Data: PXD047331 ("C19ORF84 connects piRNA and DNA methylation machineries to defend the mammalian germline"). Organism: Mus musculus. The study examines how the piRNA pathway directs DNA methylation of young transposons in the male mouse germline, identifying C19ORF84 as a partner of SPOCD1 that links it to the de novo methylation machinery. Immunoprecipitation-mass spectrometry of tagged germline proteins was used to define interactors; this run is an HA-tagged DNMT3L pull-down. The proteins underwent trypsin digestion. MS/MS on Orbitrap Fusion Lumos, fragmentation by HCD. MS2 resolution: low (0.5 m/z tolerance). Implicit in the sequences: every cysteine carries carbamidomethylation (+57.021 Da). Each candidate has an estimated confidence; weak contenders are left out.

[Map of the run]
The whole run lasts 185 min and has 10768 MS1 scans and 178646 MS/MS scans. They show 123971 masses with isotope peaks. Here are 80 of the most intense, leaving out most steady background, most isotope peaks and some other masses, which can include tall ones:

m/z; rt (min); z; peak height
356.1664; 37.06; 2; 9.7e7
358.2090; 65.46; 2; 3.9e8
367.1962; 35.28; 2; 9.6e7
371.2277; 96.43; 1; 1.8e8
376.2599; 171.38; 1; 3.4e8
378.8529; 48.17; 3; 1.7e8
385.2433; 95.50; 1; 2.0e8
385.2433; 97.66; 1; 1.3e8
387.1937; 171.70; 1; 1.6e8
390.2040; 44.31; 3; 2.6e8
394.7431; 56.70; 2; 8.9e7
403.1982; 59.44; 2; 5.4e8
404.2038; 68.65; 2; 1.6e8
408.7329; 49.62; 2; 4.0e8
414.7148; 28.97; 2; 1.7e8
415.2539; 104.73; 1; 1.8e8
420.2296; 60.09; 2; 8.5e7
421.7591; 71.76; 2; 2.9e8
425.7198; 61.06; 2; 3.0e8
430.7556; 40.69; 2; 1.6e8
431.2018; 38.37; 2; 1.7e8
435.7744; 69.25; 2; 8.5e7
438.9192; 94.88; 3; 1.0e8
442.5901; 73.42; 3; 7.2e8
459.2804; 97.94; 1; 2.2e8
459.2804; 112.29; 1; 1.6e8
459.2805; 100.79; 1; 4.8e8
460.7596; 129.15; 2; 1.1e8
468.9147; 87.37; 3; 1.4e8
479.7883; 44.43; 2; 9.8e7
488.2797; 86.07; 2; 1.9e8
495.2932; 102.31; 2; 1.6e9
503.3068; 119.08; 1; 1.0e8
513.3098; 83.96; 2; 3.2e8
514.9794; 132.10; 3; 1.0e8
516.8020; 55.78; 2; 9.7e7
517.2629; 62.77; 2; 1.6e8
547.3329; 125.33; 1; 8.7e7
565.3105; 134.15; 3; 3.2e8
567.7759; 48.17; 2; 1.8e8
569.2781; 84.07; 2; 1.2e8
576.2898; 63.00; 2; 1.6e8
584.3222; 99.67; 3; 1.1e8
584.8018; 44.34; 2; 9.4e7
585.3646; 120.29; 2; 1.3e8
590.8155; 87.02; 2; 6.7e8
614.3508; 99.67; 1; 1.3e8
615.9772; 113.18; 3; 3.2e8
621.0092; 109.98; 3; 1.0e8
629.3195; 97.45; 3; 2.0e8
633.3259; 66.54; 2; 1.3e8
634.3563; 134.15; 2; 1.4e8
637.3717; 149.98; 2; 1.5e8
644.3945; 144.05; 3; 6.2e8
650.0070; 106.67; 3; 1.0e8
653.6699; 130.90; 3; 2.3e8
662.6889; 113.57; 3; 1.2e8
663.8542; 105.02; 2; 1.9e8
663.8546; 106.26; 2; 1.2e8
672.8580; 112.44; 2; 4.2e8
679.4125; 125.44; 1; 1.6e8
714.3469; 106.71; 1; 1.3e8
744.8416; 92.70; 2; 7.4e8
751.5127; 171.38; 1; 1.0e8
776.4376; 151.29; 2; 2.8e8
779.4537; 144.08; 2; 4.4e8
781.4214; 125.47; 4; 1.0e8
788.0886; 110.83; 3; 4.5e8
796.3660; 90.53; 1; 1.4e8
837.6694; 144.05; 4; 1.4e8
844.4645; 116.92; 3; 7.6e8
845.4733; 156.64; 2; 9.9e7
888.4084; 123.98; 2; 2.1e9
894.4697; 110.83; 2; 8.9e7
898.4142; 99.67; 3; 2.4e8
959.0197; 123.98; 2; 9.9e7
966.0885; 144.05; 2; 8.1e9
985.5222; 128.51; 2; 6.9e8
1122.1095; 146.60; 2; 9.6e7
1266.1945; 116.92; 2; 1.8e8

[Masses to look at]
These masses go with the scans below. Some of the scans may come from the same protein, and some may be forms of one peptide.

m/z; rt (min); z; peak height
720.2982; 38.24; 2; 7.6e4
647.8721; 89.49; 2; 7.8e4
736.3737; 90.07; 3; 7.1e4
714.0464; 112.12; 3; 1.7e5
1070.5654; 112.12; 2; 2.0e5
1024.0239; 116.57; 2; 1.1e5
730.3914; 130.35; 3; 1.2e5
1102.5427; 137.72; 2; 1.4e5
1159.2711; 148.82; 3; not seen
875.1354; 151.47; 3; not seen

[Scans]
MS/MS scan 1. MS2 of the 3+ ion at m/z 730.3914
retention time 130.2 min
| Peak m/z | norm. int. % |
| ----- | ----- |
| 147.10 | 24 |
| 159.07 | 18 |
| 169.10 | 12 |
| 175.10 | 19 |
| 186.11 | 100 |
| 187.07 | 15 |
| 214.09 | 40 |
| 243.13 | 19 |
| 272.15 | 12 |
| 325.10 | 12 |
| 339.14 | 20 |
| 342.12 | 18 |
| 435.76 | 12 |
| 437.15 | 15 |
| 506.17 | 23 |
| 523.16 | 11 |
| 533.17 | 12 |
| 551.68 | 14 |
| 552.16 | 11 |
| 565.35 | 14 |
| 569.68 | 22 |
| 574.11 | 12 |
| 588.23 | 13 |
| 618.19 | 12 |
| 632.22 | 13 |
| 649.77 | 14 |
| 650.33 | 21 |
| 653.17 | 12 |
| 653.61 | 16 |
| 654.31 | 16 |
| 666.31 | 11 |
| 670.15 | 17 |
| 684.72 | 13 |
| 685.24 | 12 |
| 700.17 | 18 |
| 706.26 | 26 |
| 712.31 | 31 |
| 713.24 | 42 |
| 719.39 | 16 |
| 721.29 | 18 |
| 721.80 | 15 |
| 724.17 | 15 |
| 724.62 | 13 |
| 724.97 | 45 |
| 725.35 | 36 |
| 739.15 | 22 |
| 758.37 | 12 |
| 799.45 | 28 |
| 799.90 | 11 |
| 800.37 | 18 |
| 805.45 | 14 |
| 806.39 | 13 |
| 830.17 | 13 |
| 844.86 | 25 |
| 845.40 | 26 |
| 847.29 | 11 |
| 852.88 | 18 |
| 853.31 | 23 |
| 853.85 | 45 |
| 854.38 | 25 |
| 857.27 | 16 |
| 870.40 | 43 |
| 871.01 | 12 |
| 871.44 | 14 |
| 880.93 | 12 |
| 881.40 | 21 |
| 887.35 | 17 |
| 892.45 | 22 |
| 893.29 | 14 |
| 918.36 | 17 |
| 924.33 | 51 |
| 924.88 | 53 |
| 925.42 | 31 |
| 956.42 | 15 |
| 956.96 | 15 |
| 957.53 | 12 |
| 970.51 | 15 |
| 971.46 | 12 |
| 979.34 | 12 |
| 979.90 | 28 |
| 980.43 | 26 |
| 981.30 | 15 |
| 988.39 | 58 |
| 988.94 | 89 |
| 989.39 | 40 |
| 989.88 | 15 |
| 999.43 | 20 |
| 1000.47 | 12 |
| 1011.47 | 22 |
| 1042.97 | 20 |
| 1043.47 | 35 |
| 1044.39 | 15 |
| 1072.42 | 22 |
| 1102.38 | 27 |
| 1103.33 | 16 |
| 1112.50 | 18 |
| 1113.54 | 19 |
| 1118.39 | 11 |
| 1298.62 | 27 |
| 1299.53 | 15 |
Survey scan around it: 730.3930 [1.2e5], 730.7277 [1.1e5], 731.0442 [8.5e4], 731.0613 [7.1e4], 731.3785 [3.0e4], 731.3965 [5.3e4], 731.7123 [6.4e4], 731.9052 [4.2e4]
Labelled peaks:
imm W 159.07
y1+ 175.10
a2+ 186.11
b2+ 214.09
b3-NH3+ 325.10
b3+ 342.12
b5-H2O+ 574.11
y10++ 649.77
y11++ 706.26
p-H2O+++ 724.62
y12++ 799.45
y7+ 870.40
y13++ 880.93
y14++ 924.88
y15++ 988.94
y8+ 999.43
y8+ iso1 1000.47
y9+ 1112.50
y10+ 1298.62
y10+ iso1 1299.53
Potential peptides:
#1 NVQSYWIWLEPM[Oxidation]KPIIR 99%
Source protein: FERM, ARHGEF and pleckstrin domain-containing protein 2 (Farp2, Q91VS8)

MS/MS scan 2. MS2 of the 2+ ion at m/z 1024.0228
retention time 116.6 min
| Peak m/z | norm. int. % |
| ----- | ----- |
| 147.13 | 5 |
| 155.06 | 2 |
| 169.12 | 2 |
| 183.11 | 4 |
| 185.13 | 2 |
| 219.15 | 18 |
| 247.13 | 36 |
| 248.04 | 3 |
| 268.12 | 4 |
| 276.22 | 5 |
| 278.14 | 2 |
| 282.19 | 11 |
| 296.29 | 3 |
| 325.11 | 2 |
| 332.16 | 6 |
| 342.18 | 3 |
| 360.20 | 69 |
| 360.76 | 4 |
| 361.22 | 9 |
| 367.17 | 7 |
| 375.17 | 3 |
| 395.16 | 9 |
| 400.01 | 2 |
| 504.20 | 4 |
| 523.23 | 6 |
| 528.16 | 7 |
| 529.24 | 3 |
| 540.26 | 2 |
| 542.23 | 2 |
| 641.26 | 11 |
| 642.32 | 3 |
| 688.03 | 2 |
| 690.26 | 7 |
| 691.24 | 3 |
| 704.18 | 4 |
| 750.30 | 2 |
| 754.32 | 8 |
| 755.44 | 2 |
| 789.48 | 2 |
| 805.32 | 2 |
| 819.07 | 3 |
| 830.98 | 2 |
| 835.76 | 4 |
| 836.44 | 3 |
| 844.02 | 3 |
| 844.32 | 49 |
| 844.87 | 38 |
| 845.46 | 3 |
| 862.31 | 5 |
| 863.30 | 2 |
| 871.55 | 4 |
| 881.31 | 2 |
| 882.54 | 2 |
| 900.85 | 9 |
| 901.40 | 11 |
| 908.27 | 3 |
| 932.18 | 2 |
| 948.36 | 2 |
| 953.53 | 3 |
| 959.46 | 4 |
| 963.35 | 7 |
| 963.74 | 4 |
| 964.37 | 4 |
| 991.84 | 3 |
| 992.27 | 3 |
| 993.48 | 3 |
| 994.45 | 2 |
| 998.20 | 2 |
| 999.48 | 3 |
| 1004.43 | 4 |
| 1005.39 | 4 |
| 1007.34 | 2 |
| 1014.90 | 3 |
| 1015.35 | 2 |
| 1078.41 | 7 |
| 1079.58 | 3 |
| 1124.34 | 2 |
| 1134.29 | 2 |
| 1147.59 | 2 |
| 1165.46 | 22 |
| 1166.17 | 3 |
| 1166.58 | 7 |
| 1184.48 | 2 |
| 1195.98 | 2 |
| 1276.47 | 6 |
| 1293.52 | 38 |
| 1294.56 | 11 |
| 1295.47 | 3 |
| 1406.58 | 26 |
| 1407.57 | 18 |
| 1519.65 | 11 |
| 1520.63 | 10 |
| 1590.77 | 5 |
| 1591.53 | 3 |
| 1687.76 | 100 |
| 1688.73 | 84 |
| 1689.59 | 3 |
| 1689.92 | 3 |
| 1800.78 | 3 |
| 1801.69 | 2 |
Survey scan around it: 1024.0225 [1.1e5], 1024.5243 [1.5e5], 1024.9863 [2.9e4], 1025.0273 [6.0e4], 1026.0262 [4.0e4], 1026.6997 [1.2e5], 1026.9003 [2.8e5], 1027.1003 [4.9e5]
Labelled peaks:
a2+ 219.15
b2+ 247.13
y2+ 276.22
a3+ 332.16
b3-H2O+ 342.18
b3+ 360.20
y3+ 375.17
y4+ 504.20
b5+ 528.16
b5+ iso1 529.24
b6+ 641.26
b6+ iso1 642.32
y6+ 690.26
y6+ iso1 691.24
b7+ 754.32
b7+ iso1 755.44
y7+ 805.32
y16++ 844.87
y8+ 862.31
y8+ iso1 863.30
y17++ 901.40
y9+ 963.35
p-H2O++ 1014.90
y10+ 1078.41
y10+ iso1 1079.58
y11+ 1165.46
y12-NH3+ 1276.47
y12+ 1293.52
y12+ iso1 1294.56
y13+ 1406.58
y13+ iso1 1407.57
y14+ 1519.65
y14+ iso1 1520.63
y15+ 1590.77
y16+ 1687.76
y16+ iso1 1688.73
y17+ 1800.78
y17+ iso1 1801.69
Potential peptides:
#1 M[Oxidation]VIPALIQSDTGDSVEVTR 99%
Source protein: HEAT repeat-containing protein 1 (Heatr1, G3X9B1)

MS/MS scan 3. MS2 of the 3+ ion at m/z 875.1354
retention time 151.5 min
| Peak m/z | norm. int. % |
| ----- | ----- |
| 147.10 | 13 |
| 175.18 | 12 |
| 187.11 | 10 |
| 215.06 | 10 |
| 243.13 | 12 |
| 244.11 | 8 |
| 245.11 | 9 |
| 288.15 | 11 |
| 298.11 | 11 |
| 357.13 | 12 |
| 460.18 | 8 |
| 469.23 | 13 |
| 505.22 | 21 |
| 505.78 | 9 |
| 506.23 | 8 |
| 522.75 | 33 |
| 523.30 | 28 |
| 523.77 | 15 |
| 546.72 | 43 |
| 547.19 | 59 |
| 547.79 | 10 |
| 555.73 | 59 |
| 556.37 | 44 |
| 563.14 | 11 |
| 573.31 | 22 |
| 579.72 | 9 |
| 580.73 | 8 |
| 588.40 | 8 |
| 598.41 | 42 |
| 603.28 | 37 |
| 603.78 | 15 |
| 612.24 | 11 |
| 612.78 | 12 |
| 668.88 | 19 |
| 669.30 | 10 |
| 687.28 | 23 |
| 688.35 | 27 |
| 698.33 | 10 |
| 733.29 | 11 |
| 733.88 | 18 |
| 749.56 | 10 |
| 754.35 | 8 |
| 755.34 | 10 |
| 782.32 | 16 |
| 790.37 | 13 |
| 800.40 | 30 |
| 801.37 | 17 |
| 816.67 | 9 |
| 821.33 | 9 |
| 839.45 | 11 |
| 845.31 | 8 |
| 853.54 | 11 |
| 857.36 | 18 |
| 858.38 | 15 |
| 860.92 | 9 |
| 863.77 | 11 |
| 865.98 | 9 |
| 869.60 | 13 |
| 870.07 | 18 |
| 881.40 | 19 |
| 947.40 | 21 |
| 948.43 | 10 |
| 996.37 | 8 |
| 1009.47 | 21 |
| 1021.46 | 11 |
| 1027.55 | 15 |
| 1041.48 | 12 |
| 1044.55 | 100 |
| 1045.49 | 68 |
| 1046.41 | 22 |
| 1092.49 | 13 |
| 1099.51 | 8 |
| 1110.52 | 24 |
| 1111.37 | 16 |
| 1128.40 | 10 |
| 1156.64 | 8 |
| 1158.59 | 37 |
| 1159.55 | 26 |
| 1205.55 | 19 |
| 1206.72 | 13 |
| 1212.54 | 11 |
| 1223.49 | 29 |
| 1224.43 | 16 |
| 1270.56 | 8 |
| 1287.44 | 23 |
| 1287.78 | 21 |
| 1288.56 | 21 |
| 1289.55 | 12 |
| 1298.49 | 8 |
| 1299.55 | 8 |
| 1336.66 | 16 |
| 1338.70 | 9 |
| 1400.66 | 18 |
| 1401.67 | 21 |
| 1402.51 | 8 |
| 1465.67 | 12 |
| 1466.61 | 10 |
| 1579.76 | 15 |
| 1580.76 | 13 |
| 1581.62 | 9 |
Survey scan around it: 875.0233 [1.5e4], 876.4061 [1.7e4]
Labelled peaks:
y1+ 175.18
y2+ 288.15
b3+ 298.11
b9++ 505.22
y9++ 522.75
b10++ 555.73
y5+ 573.31
y10++ 579.72
b11-H2O++ 603.28
b11++ 612.78
b12++ 668.88
y6+ 687.28
b13++ 733.88
a7+ 754.35
b7+ 782.32
b14++ 790.37
y7+ 800.40
y7+ iso1 801.37
b8+ 881.40
y8+ 947.40
y8+ iso1 948.43
b9+ 1009.47
y9-NH3+ 1027.55
y9+ 1044.55
y9+ iso1 1045.49
b10-H2O+ 1092.49
b10+ 1110.52
b10+ iso1 1111.37
y10+ 1158.59
y10+ iso1 1159.55
b11-H2O+ 1205.55
b11-H2O+ iso1 1206.72
y11-NH3+ 1270.56
b12+ 1336.66
y12+ 1400.66
b13+ 1465.67
b13+ iso1 1466.61
b14+ 1579.76
b14+ iso1 1580.76
Potential peptides:
#1 PAEYAHLVQTIIENPFLNGEVIR 99%
Source protein: 3-hydroxyacyl-CoA dehydrogenase type-2 (Hsd17b10, O08756)

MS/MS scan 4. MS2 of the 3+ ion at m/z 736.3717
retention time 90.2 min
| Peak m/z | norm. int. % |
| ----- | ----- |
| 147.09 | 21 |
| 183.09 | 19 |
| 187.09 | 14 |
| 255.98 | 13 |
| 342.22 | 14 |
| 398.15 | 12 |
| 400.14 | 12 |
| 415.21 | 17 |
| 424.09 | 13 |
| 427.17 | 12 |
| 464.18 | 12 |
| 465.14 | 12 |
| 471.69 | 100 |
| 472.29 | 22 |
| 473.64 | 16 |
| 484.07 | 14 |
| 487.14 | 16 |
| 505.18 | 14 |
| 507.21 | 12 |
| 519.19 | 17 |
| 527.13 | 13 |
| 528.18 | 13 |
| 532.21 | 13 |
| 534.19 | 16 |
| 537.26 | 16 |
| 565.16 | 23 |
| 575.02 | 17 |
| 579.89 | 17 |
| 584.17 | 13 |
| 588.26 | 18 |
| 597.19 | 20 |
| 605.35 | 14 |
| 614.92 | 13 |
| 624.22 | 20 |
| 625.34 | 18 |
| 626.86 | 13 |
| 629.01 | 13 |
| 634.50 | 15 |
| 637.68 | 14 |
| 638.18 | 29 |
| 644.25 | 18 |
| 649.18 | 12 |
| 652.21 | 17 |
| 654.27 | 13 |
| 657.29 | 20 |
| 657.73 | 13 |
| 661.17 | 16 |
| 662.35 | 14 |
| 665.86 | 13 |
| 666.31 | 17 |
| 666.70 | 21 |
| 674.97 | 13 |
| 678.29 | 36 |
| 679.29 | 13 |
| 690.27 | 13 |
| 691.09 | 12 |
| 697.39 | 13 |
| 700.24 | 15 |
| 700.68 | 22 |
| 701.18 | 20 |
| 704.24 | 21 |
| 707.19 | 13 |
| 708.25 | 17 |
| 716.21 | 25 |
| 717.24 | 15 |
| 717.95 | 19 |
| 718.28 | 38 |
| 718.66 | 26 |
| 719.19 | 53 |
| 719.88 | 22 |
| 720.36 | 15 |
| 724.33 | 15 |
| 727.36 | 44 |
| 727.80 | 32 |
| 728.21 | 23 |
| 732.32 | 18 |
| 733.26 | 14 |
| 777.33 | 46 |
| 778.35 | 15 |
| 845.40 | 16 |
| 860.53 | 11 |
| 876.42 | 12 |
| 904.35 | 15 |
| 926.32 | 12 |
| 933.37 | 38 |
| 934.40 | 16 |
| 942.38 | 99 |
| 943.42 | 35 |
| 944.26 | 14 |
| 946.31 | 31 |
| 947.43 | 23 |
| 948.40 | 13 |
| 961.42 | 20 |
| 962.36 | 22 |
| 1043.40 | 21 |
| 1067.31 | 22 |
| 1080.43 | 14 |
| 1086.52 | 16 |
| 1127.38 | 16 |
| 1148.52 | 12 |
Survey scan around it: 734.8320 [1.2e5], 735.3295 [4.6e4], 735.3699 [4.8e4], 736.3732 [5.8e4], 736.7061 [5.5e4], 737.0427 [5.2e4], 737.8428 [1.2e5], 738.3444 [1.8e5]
Labelled peaks:
y4+ 464.18
b10++ or b5-H2O+ 507.21
y5+ 565.16
b12++ 637.68
b6+ 654.27
b13++ 666.31
y6+ 678.29
y6+ iso1 679.29
y7+ 777.33
y7+ iso1 778.35
y8+ 876.42
b9+ 926.32
y9+ 933.37
y9+ iso1 934.40
y10+ 1080.43
b11+ 1127.38
Potential peptides:
#1 RPVTAEASNSNFGVVLTDSSR 99%
Source protein: Cell adhesion molecule-related/down-regulated by oncogenes (Cdon, Q32MD9)

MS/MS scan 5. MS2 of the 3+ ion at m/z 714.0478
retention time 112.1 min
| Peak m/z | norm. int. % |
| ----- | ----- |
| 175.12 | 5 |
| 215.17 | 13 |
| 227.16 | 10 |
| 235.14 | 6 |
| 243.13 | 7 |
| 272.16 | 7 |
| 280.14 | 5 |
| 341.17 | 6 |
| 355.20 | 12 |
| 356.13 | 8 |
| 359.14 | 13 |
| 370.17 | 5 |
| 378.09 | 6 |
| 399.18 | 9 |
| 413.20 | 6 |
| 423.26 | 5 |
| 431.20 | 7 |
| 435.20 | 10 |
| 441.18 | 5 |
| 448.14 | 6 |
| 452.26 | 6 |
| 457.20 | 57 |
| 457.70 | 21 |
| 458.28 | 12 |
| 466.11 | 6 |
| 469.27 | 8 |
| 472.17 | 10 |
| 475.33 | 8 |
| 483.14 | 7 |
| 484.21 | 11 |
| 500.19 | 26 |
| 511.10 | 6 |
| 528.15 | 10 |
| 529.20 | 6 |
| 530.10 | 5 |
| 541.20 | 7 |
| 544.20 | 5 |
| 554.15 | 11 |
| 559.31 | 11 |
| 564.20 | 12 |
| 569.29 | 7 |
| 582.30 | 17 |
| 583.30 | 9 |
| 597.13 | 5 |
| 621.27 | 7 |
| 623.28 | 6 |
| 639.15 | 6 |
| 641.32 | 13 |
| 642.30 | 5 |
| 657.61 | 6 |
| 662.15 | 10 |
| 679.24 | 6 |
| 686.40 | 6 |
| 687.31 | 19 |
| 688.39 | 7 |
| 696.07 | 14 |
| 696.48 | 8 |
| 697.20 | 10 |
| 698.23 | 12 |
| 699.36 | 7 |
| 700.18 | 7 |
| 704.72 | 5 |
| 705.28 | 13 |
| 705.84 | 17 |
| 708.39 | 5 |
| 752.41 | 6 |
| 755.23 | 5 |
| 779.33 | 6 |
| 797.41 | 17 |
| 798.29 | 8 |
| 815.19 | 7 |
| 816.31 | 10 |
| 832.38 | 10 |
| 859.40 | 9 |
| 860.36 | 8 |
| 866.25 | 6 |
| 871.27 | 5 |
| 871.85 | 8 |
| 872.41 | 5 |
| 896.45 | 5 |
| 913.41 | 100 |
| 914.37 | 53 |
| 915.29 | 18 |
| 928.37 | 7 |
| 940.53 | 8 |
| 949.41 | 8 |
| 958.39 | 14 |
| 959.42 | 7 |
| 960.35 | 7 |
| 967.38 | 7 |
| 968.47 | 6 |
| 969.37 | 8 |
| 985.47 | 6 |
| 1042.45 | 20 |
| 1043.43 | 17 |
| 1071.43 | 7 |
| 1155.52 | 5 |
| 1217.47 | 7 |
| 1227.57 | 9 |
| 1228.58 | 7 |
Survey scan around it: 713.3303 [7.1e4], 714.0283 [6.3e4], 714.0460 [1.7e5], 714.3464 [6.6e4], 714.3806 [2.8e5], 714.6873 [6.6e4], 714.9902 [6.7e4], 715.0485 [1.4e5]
Labelled peaks:
y1+ 175.12
y2+ 272.16
y5++ 280.14
y3-H2O+ 341.17
y3+ 359.14
b9++ 399.18
b5+ 457.20
y4+ 472.17
b11-H2O++ 484.21
a6+ 500.19
b6+ 528.15
y5+ 559.31
b7-H2O+ 623.28
b7+ 641.32
b7+ iso1 642.30
y6+ 687.31
y6+ iso1 688.39
b8+ 698.23
b8+ iso1 699.36
b9+ 797.41
b9+ iso1 798.29
y7+ 816.31
y8+ 913.41
y8+ iso1 914.37
y9+ 1042.45
y9+ iso1 1043.43
y10+ 1155.52
b13+ 1227.57
b13+ iso1 1228.58
Potential peptides:
#1 LGGQTAIGVSTLEPEQSLSPR 99%
Source protein: FERM, ARHGEF and pleckstrin domain-containing protein 2 (Farp2, Q91VS8)

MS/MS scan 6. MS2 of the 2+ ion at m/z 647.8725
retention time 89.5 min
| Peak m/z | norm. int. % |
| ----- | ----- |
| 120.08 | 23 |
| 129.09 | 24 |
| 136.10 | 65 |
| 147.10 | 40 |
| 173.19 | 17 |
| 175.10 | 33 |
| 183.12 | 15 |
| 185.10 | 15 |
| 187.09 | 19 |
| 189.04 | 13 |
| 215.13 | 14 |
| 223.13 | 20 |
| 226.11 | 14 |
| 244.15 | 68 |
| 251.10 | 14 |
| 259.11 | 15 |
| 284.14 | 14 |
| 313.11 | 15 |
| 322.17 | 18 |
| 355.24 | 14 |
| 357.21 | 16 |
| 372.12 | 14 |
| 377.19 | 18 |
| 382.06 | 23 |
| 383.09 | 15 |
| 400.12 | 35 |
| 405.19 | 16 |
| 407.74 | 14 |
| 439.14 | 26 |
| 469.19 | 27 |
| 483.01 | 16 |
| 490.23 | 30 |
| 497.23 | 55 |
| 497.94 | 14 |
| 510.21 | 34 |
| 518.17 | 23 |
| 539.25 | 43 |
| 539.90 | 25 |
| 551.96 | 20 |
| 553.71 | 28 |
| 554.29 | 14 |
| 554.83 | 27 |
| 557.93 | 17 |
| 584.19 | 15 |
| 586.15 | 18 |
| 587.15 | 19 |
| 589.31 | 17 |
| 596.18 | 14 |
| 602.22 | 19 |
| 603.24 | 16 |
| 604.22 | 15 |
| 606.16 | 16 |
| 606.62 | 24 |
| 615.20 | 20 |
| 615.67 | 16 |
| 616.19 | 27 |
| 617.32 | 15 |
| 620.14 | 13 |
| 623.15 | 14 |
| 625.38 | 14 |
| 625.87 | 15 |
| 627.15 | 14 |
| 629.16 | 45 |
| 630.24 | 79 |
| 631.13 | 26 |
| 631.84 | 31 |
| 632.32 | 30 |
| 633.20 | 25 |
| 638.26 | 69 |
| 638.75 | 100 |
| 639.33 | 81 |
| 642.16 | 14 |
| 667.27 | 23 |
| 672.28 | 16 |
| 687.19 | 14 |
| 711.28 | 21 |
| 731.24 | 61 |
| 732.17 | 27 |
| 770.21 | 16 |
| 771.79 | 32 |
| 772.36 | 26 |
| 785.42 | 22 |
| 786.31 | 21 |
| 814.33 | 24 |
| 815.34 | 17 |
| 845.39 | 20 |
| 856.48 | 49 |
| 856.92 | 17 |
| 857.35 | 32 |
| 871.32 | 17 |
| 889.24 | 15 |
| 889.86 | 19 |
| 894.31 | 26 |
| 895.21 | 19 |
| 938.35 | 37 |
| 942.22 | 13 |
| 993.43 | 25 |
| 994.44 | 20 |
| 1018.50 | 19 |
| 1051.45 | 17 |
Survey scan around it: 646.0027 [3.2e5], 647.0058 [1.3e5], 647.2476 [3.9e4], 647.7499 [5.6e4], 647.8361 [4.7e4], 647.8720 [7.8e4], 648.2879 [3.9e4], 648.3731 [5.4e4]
Labelled peaks:
y1-H2O+ 129.09
y1+ 147.10
b2+ 189.04
y2-H2O+ 226.11
y2+ 244.15
b3-H2O+ 284.14
y3+ 357.21
b4+ 439.14
y9++ 497.23
b5+ 510.21
y5-NH3+ or y10++ 554.29
p-H2O++ 638.75
y6+ 672.28
y7+ 785.42
y8+ 856.48
b9+ 938.35
b10+ 1051.45
Potential peptides:
#1 TSLHALTVDLPK 99%
Source protein: FERM, ARHGEF and pleckstrin domain-containing protein 2 (Farp2, Q91VS8)

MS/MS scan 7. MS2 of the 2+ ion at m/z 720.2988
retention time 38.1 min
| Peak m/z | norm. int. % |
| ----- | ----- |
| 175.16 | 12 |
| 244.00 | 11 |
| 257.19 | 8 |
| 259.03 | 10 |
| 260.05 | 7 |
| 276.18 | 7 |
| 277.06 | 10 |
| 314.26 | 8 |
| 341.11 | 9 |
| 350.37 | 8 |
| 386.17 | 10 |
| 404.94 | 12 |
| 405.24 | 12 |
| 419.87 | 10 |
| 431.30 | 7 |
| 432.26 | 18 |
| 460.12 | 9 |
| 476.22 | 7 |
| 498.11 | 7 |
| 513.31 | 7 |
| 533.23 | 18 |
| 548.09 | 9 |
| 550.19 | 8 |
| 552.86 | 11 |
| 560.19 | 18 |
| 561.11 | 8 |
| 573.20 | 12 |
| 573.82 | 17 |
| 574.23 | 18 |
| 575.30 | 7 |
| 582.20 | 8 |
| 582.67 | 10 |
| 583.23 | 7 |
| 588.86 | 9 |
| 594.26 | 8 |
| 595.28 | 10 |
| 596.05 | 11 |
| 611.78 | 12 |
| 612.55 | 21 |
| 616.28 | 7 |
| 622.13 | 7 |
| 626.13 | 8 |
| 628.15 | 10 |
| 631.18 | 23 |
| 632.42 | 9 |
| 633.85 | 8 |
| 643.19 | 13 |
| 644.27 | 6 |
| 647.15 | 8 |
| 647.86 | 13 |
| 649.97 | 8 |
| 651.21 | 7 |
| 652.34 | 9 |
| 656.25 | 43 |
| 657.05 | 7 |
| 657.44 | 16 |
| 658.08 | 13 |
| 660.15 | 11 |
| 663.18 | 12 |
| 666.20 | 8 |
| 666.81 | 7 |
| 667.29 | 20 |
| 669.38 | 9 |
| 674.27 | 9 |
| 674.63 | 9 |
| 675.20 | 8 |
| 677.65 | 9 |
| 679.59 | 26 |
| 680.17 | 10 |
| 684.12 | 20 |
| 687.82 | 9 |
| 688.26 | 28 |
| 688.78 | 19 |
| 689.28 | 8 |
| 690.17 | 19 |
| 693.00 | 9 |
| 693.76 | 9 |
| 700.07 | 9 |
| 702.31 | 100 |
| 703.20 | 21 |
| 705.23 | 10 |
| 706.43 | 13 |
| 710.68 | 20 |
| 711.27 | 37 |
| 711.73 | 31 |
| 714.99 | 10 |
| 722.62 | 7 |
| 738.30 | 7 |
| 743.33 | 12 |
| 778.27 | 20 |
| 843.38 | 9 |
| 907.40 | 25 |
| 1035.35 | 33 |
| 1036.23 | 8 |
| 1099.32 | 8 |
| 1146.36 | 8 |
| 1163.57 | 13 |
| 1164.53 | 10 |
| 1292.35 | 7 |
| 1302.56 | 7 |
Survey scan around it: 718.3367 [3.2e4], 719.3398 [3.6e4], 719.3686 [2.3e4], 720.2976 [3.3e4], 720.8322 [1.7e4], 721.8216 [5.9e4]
Labelled peaks:
y1+ 175.16
b2-H2O+ 259.03
b2+ 277.06
b3+ 405.24
y3+ 432.26
b4+ 533.23
y4+ 560.19
y4+ iso1 561.11
y9++ 582.20
y5+ 631.18
p-H2O++ 711.27
y6+ 778.27
y7+ 907.40
y8+ 1035.35
y8+ iso1 1036.23
y9-NH3+ 1146.36
y9+ 1163.57
y9+ iso1 1164.53
y10+ 1292.35
Potential peptides:
#1 M[Oxidation]EQQEM[Oxidation]AQQER 99%
Source protein: Ribosomal RNA processing protein 36 homolog (Rrp36, Q3UFY0)

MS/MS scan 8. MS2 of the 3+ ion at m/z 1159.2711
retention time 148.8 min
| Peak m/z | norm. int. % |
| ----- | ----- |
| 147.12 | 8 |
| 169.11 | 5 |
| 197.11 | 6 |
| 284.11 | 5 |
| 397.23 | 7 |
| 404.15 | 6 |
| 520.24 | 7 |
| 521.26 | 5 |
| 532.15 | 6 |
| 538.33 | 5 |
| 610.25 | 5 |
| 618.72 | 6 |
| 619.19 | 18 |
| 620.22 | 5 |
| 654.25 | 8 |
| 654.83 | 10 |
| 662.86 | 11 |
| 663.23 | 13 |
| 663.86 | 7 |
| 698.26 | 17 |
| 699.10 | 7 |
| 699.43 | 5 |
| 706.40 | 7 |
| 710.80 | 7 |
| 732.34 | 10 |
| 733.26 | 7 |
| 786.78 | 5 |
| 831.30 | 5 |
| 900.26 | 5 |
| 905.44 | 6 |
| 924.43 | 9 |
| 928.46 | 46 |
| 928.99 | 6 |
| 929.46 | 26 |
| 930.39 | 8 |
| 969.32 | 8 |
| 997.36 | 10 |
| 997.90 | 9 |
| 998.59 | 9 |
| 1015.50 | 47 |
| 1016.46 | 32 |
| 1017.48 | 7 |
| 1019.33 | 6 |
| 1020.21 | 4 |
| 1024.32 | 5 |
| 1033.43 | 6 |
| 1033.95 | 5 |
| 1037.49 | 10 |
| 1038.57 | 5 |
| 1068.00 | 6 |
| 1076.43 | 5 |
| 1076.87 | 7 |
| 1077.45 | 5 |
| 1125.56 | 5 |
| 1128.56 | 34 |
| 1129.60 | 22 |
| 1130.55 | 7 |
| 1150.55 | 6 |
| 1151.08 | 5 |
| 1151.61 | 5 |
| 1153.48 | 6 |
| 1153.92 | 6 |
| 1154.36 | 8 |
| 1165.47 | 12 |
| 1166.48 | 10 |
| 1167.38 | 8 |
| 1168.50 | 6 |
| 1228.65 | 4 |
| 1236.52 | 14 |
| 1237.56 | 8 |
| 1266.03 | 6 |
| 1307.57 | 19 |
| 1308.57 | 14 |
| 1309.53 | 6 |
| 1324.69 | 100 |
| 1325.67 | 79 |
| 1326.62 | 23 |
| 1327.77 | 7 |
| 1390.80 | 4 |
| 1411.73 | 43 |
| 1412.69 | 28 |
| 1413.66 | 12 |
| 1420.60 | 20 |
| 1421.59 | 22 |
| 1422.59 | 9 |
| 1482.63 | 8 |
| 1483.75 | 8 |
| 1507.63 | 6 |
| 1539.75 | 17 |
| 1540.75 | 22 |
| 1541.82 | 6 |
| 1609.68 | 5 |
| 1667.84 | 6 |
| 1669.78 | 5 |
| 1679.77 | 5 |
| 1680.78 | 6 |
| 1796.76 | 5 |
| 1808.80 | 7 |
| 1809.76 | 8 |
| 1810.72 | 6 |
Labelled peaks:
a2+ 197.11
y4+ 404.15
b5-H2O+ 520.24
y6+ 532.15
b5+ 538.33
b11++ 618.72
y7+ 619.19
y7+ iso1 620.22
b12++ 654.25
y14++ 662.86
b6+ 698.26
b6+ iso1 699.10
y15++ 706.40
b13++ 710.80
y8+ 732.34
y9+ 831.30
b8+ 924.43
y10+ 928.46
b19++ 997.36
y11+ 1015.50
y11+ iso1 1016.46
b9+ 1037.49
b9+ iso1 1038.57
y12+ 1128.56
y12+ iso1 1129.60
b10+ 1165.47
b10+ iso1 1166.48
b11+ 1236.52
b11+ iso1 1237.56
b12+ 1307.57
b12+ iso1 1308.57
y14+ 1324.69
y14+ iso1 1325.67
y15+ 1411.73
y15+ iso1 1412.69
b13+ 1420.60
b13+ iso1 1421.59
y16+ 1482.63
y16+ iso1 1483.75
b14+ 1507.63
y17+ 1539.75
y18+ 1667.84
b16+ 1679.77
b16+ iso1 1680.78
y19+ 1796.76
b17+ 1808.80
b17+ iso1 1809.76
Potential peptides:
#1 SHLSLCPELQAALSTAEQGASPVLSPVLSGAGTAR 99%
Source protein: FERM, ARHGEF and pleckstrin domain-containing protein 2 (Farp2, Q91VS8)

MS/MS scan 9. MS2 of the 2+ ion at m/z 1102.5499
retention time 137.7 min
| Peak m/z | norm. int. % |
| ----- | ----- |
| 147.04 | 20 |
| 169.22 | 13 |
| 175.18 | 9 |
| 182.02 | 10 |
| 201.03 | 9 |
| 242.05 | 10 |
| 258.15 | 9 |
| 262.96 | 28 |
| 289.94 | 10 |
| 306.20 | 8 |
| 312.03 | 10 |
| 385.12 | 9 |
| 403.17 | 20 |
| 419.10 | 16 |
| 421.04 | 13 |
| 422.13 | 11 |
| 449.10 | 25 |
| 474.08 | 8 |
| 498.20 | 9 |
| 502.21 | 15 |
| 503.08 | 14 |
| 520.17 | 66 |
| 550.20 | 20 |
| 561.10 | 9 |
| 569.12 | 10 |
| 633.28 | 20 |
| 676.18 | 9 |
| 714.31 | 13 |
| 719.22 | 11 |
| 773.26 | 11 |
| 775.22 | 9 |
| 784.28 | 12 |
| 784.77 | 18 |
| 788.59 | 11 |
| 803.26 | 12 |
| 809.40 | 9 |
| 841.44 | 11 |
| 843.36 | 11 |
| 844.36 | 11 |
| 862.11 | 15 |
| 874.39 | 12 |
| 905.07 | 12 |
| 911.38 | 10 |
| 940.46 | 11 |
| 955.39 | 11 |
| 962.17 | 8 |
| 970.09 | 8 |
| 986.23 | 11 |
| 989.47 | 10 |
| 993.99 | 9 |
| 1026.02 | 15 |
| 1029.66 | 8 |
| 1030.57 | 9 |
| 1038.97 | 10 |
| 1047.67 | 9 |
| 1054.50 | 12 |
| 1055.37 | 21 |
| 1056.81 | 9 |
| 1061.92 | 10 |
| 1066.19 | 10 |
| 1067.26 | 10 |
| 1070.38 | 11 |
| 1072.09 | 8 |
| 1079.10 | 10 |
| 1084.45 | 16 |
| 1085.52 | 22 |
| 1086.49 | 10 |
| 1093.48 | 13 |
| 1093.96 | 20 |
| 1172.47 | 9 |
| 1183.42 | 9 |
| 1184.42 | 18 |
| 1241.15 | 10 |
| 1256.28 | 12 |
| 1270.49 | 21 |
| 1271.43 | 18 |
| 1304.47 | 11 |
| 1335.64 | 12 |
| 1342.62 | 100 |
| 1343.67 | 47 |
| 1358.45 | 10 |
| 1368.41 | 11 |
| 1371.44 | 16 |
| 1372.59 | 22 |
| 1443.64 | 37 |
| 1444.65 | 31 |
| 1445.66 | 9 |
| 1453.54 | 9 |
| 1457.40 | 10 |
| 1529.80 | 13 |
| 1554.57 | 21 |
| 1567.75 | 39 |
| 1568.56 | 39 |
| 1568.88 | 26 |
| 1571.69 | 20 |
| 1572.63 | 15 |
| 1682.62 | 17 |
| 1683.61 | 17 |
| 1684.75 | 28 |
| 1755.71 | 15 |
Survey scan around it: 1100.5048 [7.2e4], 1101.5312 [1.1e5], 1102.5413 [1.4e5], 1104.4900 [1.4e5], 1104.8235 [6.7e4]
Labelled peaks:
y1+ 147.04
y2-H2O+ 242.05
b2+ 262.96
a3+ 421.04
b3+ 449.10
b4+ 520.17
b5+ 633.28
y7+ 773.26
p-H2O++ 1093.48
b10-NH3+ 1172.47
y12+ 1342.62
y12+ iso1 1343.67
y13+ 1443.64
y13+ iso1 1444.65
y14+ 1571.69
y14+ iso1 1572.63
y15+ 1684.75
y16+ 1755.71
Potential peptides:
#1 DM[Oxidation]WALQTPTELEGNITQIK 90%
Source protein: Intraflagellar transport protein 140 homolog (Ift140, E9PY46)

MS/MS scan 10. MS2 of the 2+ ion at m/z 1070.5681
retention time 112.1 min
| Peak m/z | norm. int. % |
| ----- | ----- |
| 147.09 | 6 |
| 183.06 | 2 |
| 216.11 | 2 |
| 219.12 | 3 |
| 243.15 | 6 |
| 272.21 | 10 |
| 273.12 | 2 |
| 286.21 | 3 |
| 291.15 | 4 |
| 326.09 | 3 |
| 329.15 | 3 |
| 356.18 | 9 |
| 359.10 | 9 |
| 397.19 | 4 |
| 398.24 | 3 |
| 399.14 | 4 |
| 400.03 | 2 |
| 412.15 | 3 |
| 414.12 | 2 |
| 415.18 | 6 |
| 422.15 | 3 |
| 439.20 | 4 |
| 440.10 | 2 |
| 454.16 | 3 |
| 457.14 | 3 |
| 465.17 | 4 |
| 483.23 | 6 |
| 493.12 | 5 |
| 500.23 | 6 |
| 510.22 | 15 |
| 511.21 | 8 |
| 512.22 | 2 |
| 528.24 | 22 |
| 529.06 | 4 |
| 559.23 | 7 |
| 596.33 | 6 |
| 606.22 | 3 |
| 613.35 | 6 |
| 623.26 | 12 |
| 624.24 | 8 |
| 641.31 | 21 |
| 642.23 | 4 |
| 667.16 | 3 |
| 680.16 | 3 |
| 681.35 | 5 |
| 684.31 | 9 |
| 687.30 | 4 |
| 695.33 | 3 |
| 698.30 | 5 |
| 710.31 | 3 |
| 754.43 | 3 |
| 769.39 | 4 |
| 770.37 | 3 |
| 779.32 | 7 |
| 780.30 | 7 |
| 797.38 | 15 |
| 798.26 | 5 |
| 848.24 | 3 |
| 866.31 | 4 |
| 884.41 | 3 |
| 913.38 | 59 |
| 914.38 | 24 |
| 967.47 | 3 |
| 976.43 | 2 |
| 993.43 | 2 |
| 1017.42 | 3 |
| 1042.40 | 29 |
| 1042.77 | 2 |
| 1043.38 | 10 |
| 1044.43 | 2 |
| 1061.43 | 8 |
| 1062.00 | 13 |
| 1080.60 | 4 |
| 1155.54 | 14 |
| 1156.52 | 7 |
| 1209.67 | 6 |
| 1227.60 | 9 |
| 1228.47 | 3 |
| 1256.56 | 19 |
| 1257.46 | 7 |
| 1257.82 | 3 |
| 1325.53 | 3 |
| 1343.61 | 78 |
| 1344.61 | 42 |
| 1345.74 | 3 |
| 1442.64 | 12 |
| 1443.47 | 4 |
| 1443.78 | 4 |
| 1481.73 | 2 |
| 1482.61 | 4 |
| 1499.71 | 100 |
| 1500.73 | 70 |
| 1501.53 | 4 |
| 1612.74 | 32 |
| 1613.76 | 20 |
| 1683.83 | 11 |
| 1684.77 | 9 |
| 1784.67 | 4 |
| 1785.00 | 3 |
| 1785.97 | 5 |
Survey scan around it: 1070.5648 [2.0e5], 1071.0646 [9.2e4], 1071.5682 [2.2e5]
The same neutral mass as scan 5, at another charge and at about the same time. The peaks in common include that scan's b13+, y2+, y3+, y5+, y6+, y8+, y9+ and y10+.
Labelled peaks:
y2+ 272.21
b4+ 356.18
y3+ 359.10
b5-H2O+ 439.20
y4-H2O+ 454.16
b5+ 457.14
a6+ 500.23
b6-H2O+ 510.22
b6+ 528.24
b6+ iso1 529.06
y5+ 559.23
a7+ 613.35
b7-H2O+ 623.26
b7+ 641.31
b7+ iso1 642.23
b8-NH3+ 681.35
y6+ 687.30
b8+ 698.30
a9+ 769.39
b9-H2O+ 779.32
b9-NH3+ 780.30
b9+ 797.38
b10+ 884.41
y8+ 913.38
y8+ iso1 914.38
b11-H2O+ 967.47
y9+ 1042.40
b12-H2O+ 1080.60
y10+ 1155.54
y10+ iso1 1156.52
b13-H2O+ 1209.67
b13+ 1227.60
b13+ iso1 1228.47
y11+ 1256.56
y11+ iso1 1257.46
y12-H2O+ 1325.53
y12+ 1343.61
y12+ iso1 1344.61
y13+ 1442.64
y13+ iso1 1443.47
y14-H2O+ 1481.73
y14-NH3+ 1482.61
y14+ 1499.71
y14+ iso1 1500.73
y15+ 1612.74
y15+ iso1 1613.76
y16+ 1683.83
y16+ iso1 1684.77
y17+ 1785.00
y17+ iso1 1785.97
Potential peptides:
#1 LGGQTAIGVSTLEPEQSLSPR 99%
Source protein: FERM, ARHGEF and pleckstrin domain-containing protein 2 (Farp2, Q91VS8)

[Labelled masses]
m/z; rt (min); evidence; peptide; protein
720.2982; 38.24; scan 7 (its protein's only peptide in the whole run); M[Oxidation]EQQEM[Oxidation]AQQER; Rrp36 (rests on one peptide)
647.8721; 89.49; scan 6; TSLHALTVDLPK; Farp2
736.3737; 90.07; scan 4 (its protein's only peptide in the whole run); RPVTAEASNSNFGVVLTDSSR; Cdon (rests on one peptide)
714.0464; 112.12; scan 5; LGGQTAIGVSTLEPEQSLSPR; Farp2
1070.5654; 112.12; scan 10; LGGQTAIGVSTLEPEQSLSPR; Farp2
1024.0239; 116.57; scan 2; M[Oxidation]VIPALIQSDTGDSVEVTR; Heatr1
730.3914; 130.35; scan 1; NVQSYWIWLEPM[Oxidation]KPIIR; Farp2
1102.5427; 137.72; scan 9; DM[Oxidation]WALQTPTELEGNITQIK; Ift140
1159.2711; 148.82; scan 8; SHLSLCPELQAALSTAEQGASPVLSPVLSGAGTAR; Farp2
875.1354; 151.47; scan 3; PAEYAHLVQTIIENPFLNGEVIR; Hsd17b10

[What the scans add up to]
- Scans 1, 5, 6, 8 and 10: 4 peptides of FERM, ARHGEF and pleckstrin domain-containing protein 2 (Farp2, Q91VS8). These scans cover residues 18-38, 91-107, 374-385 and 488-522 of its 1065 residues.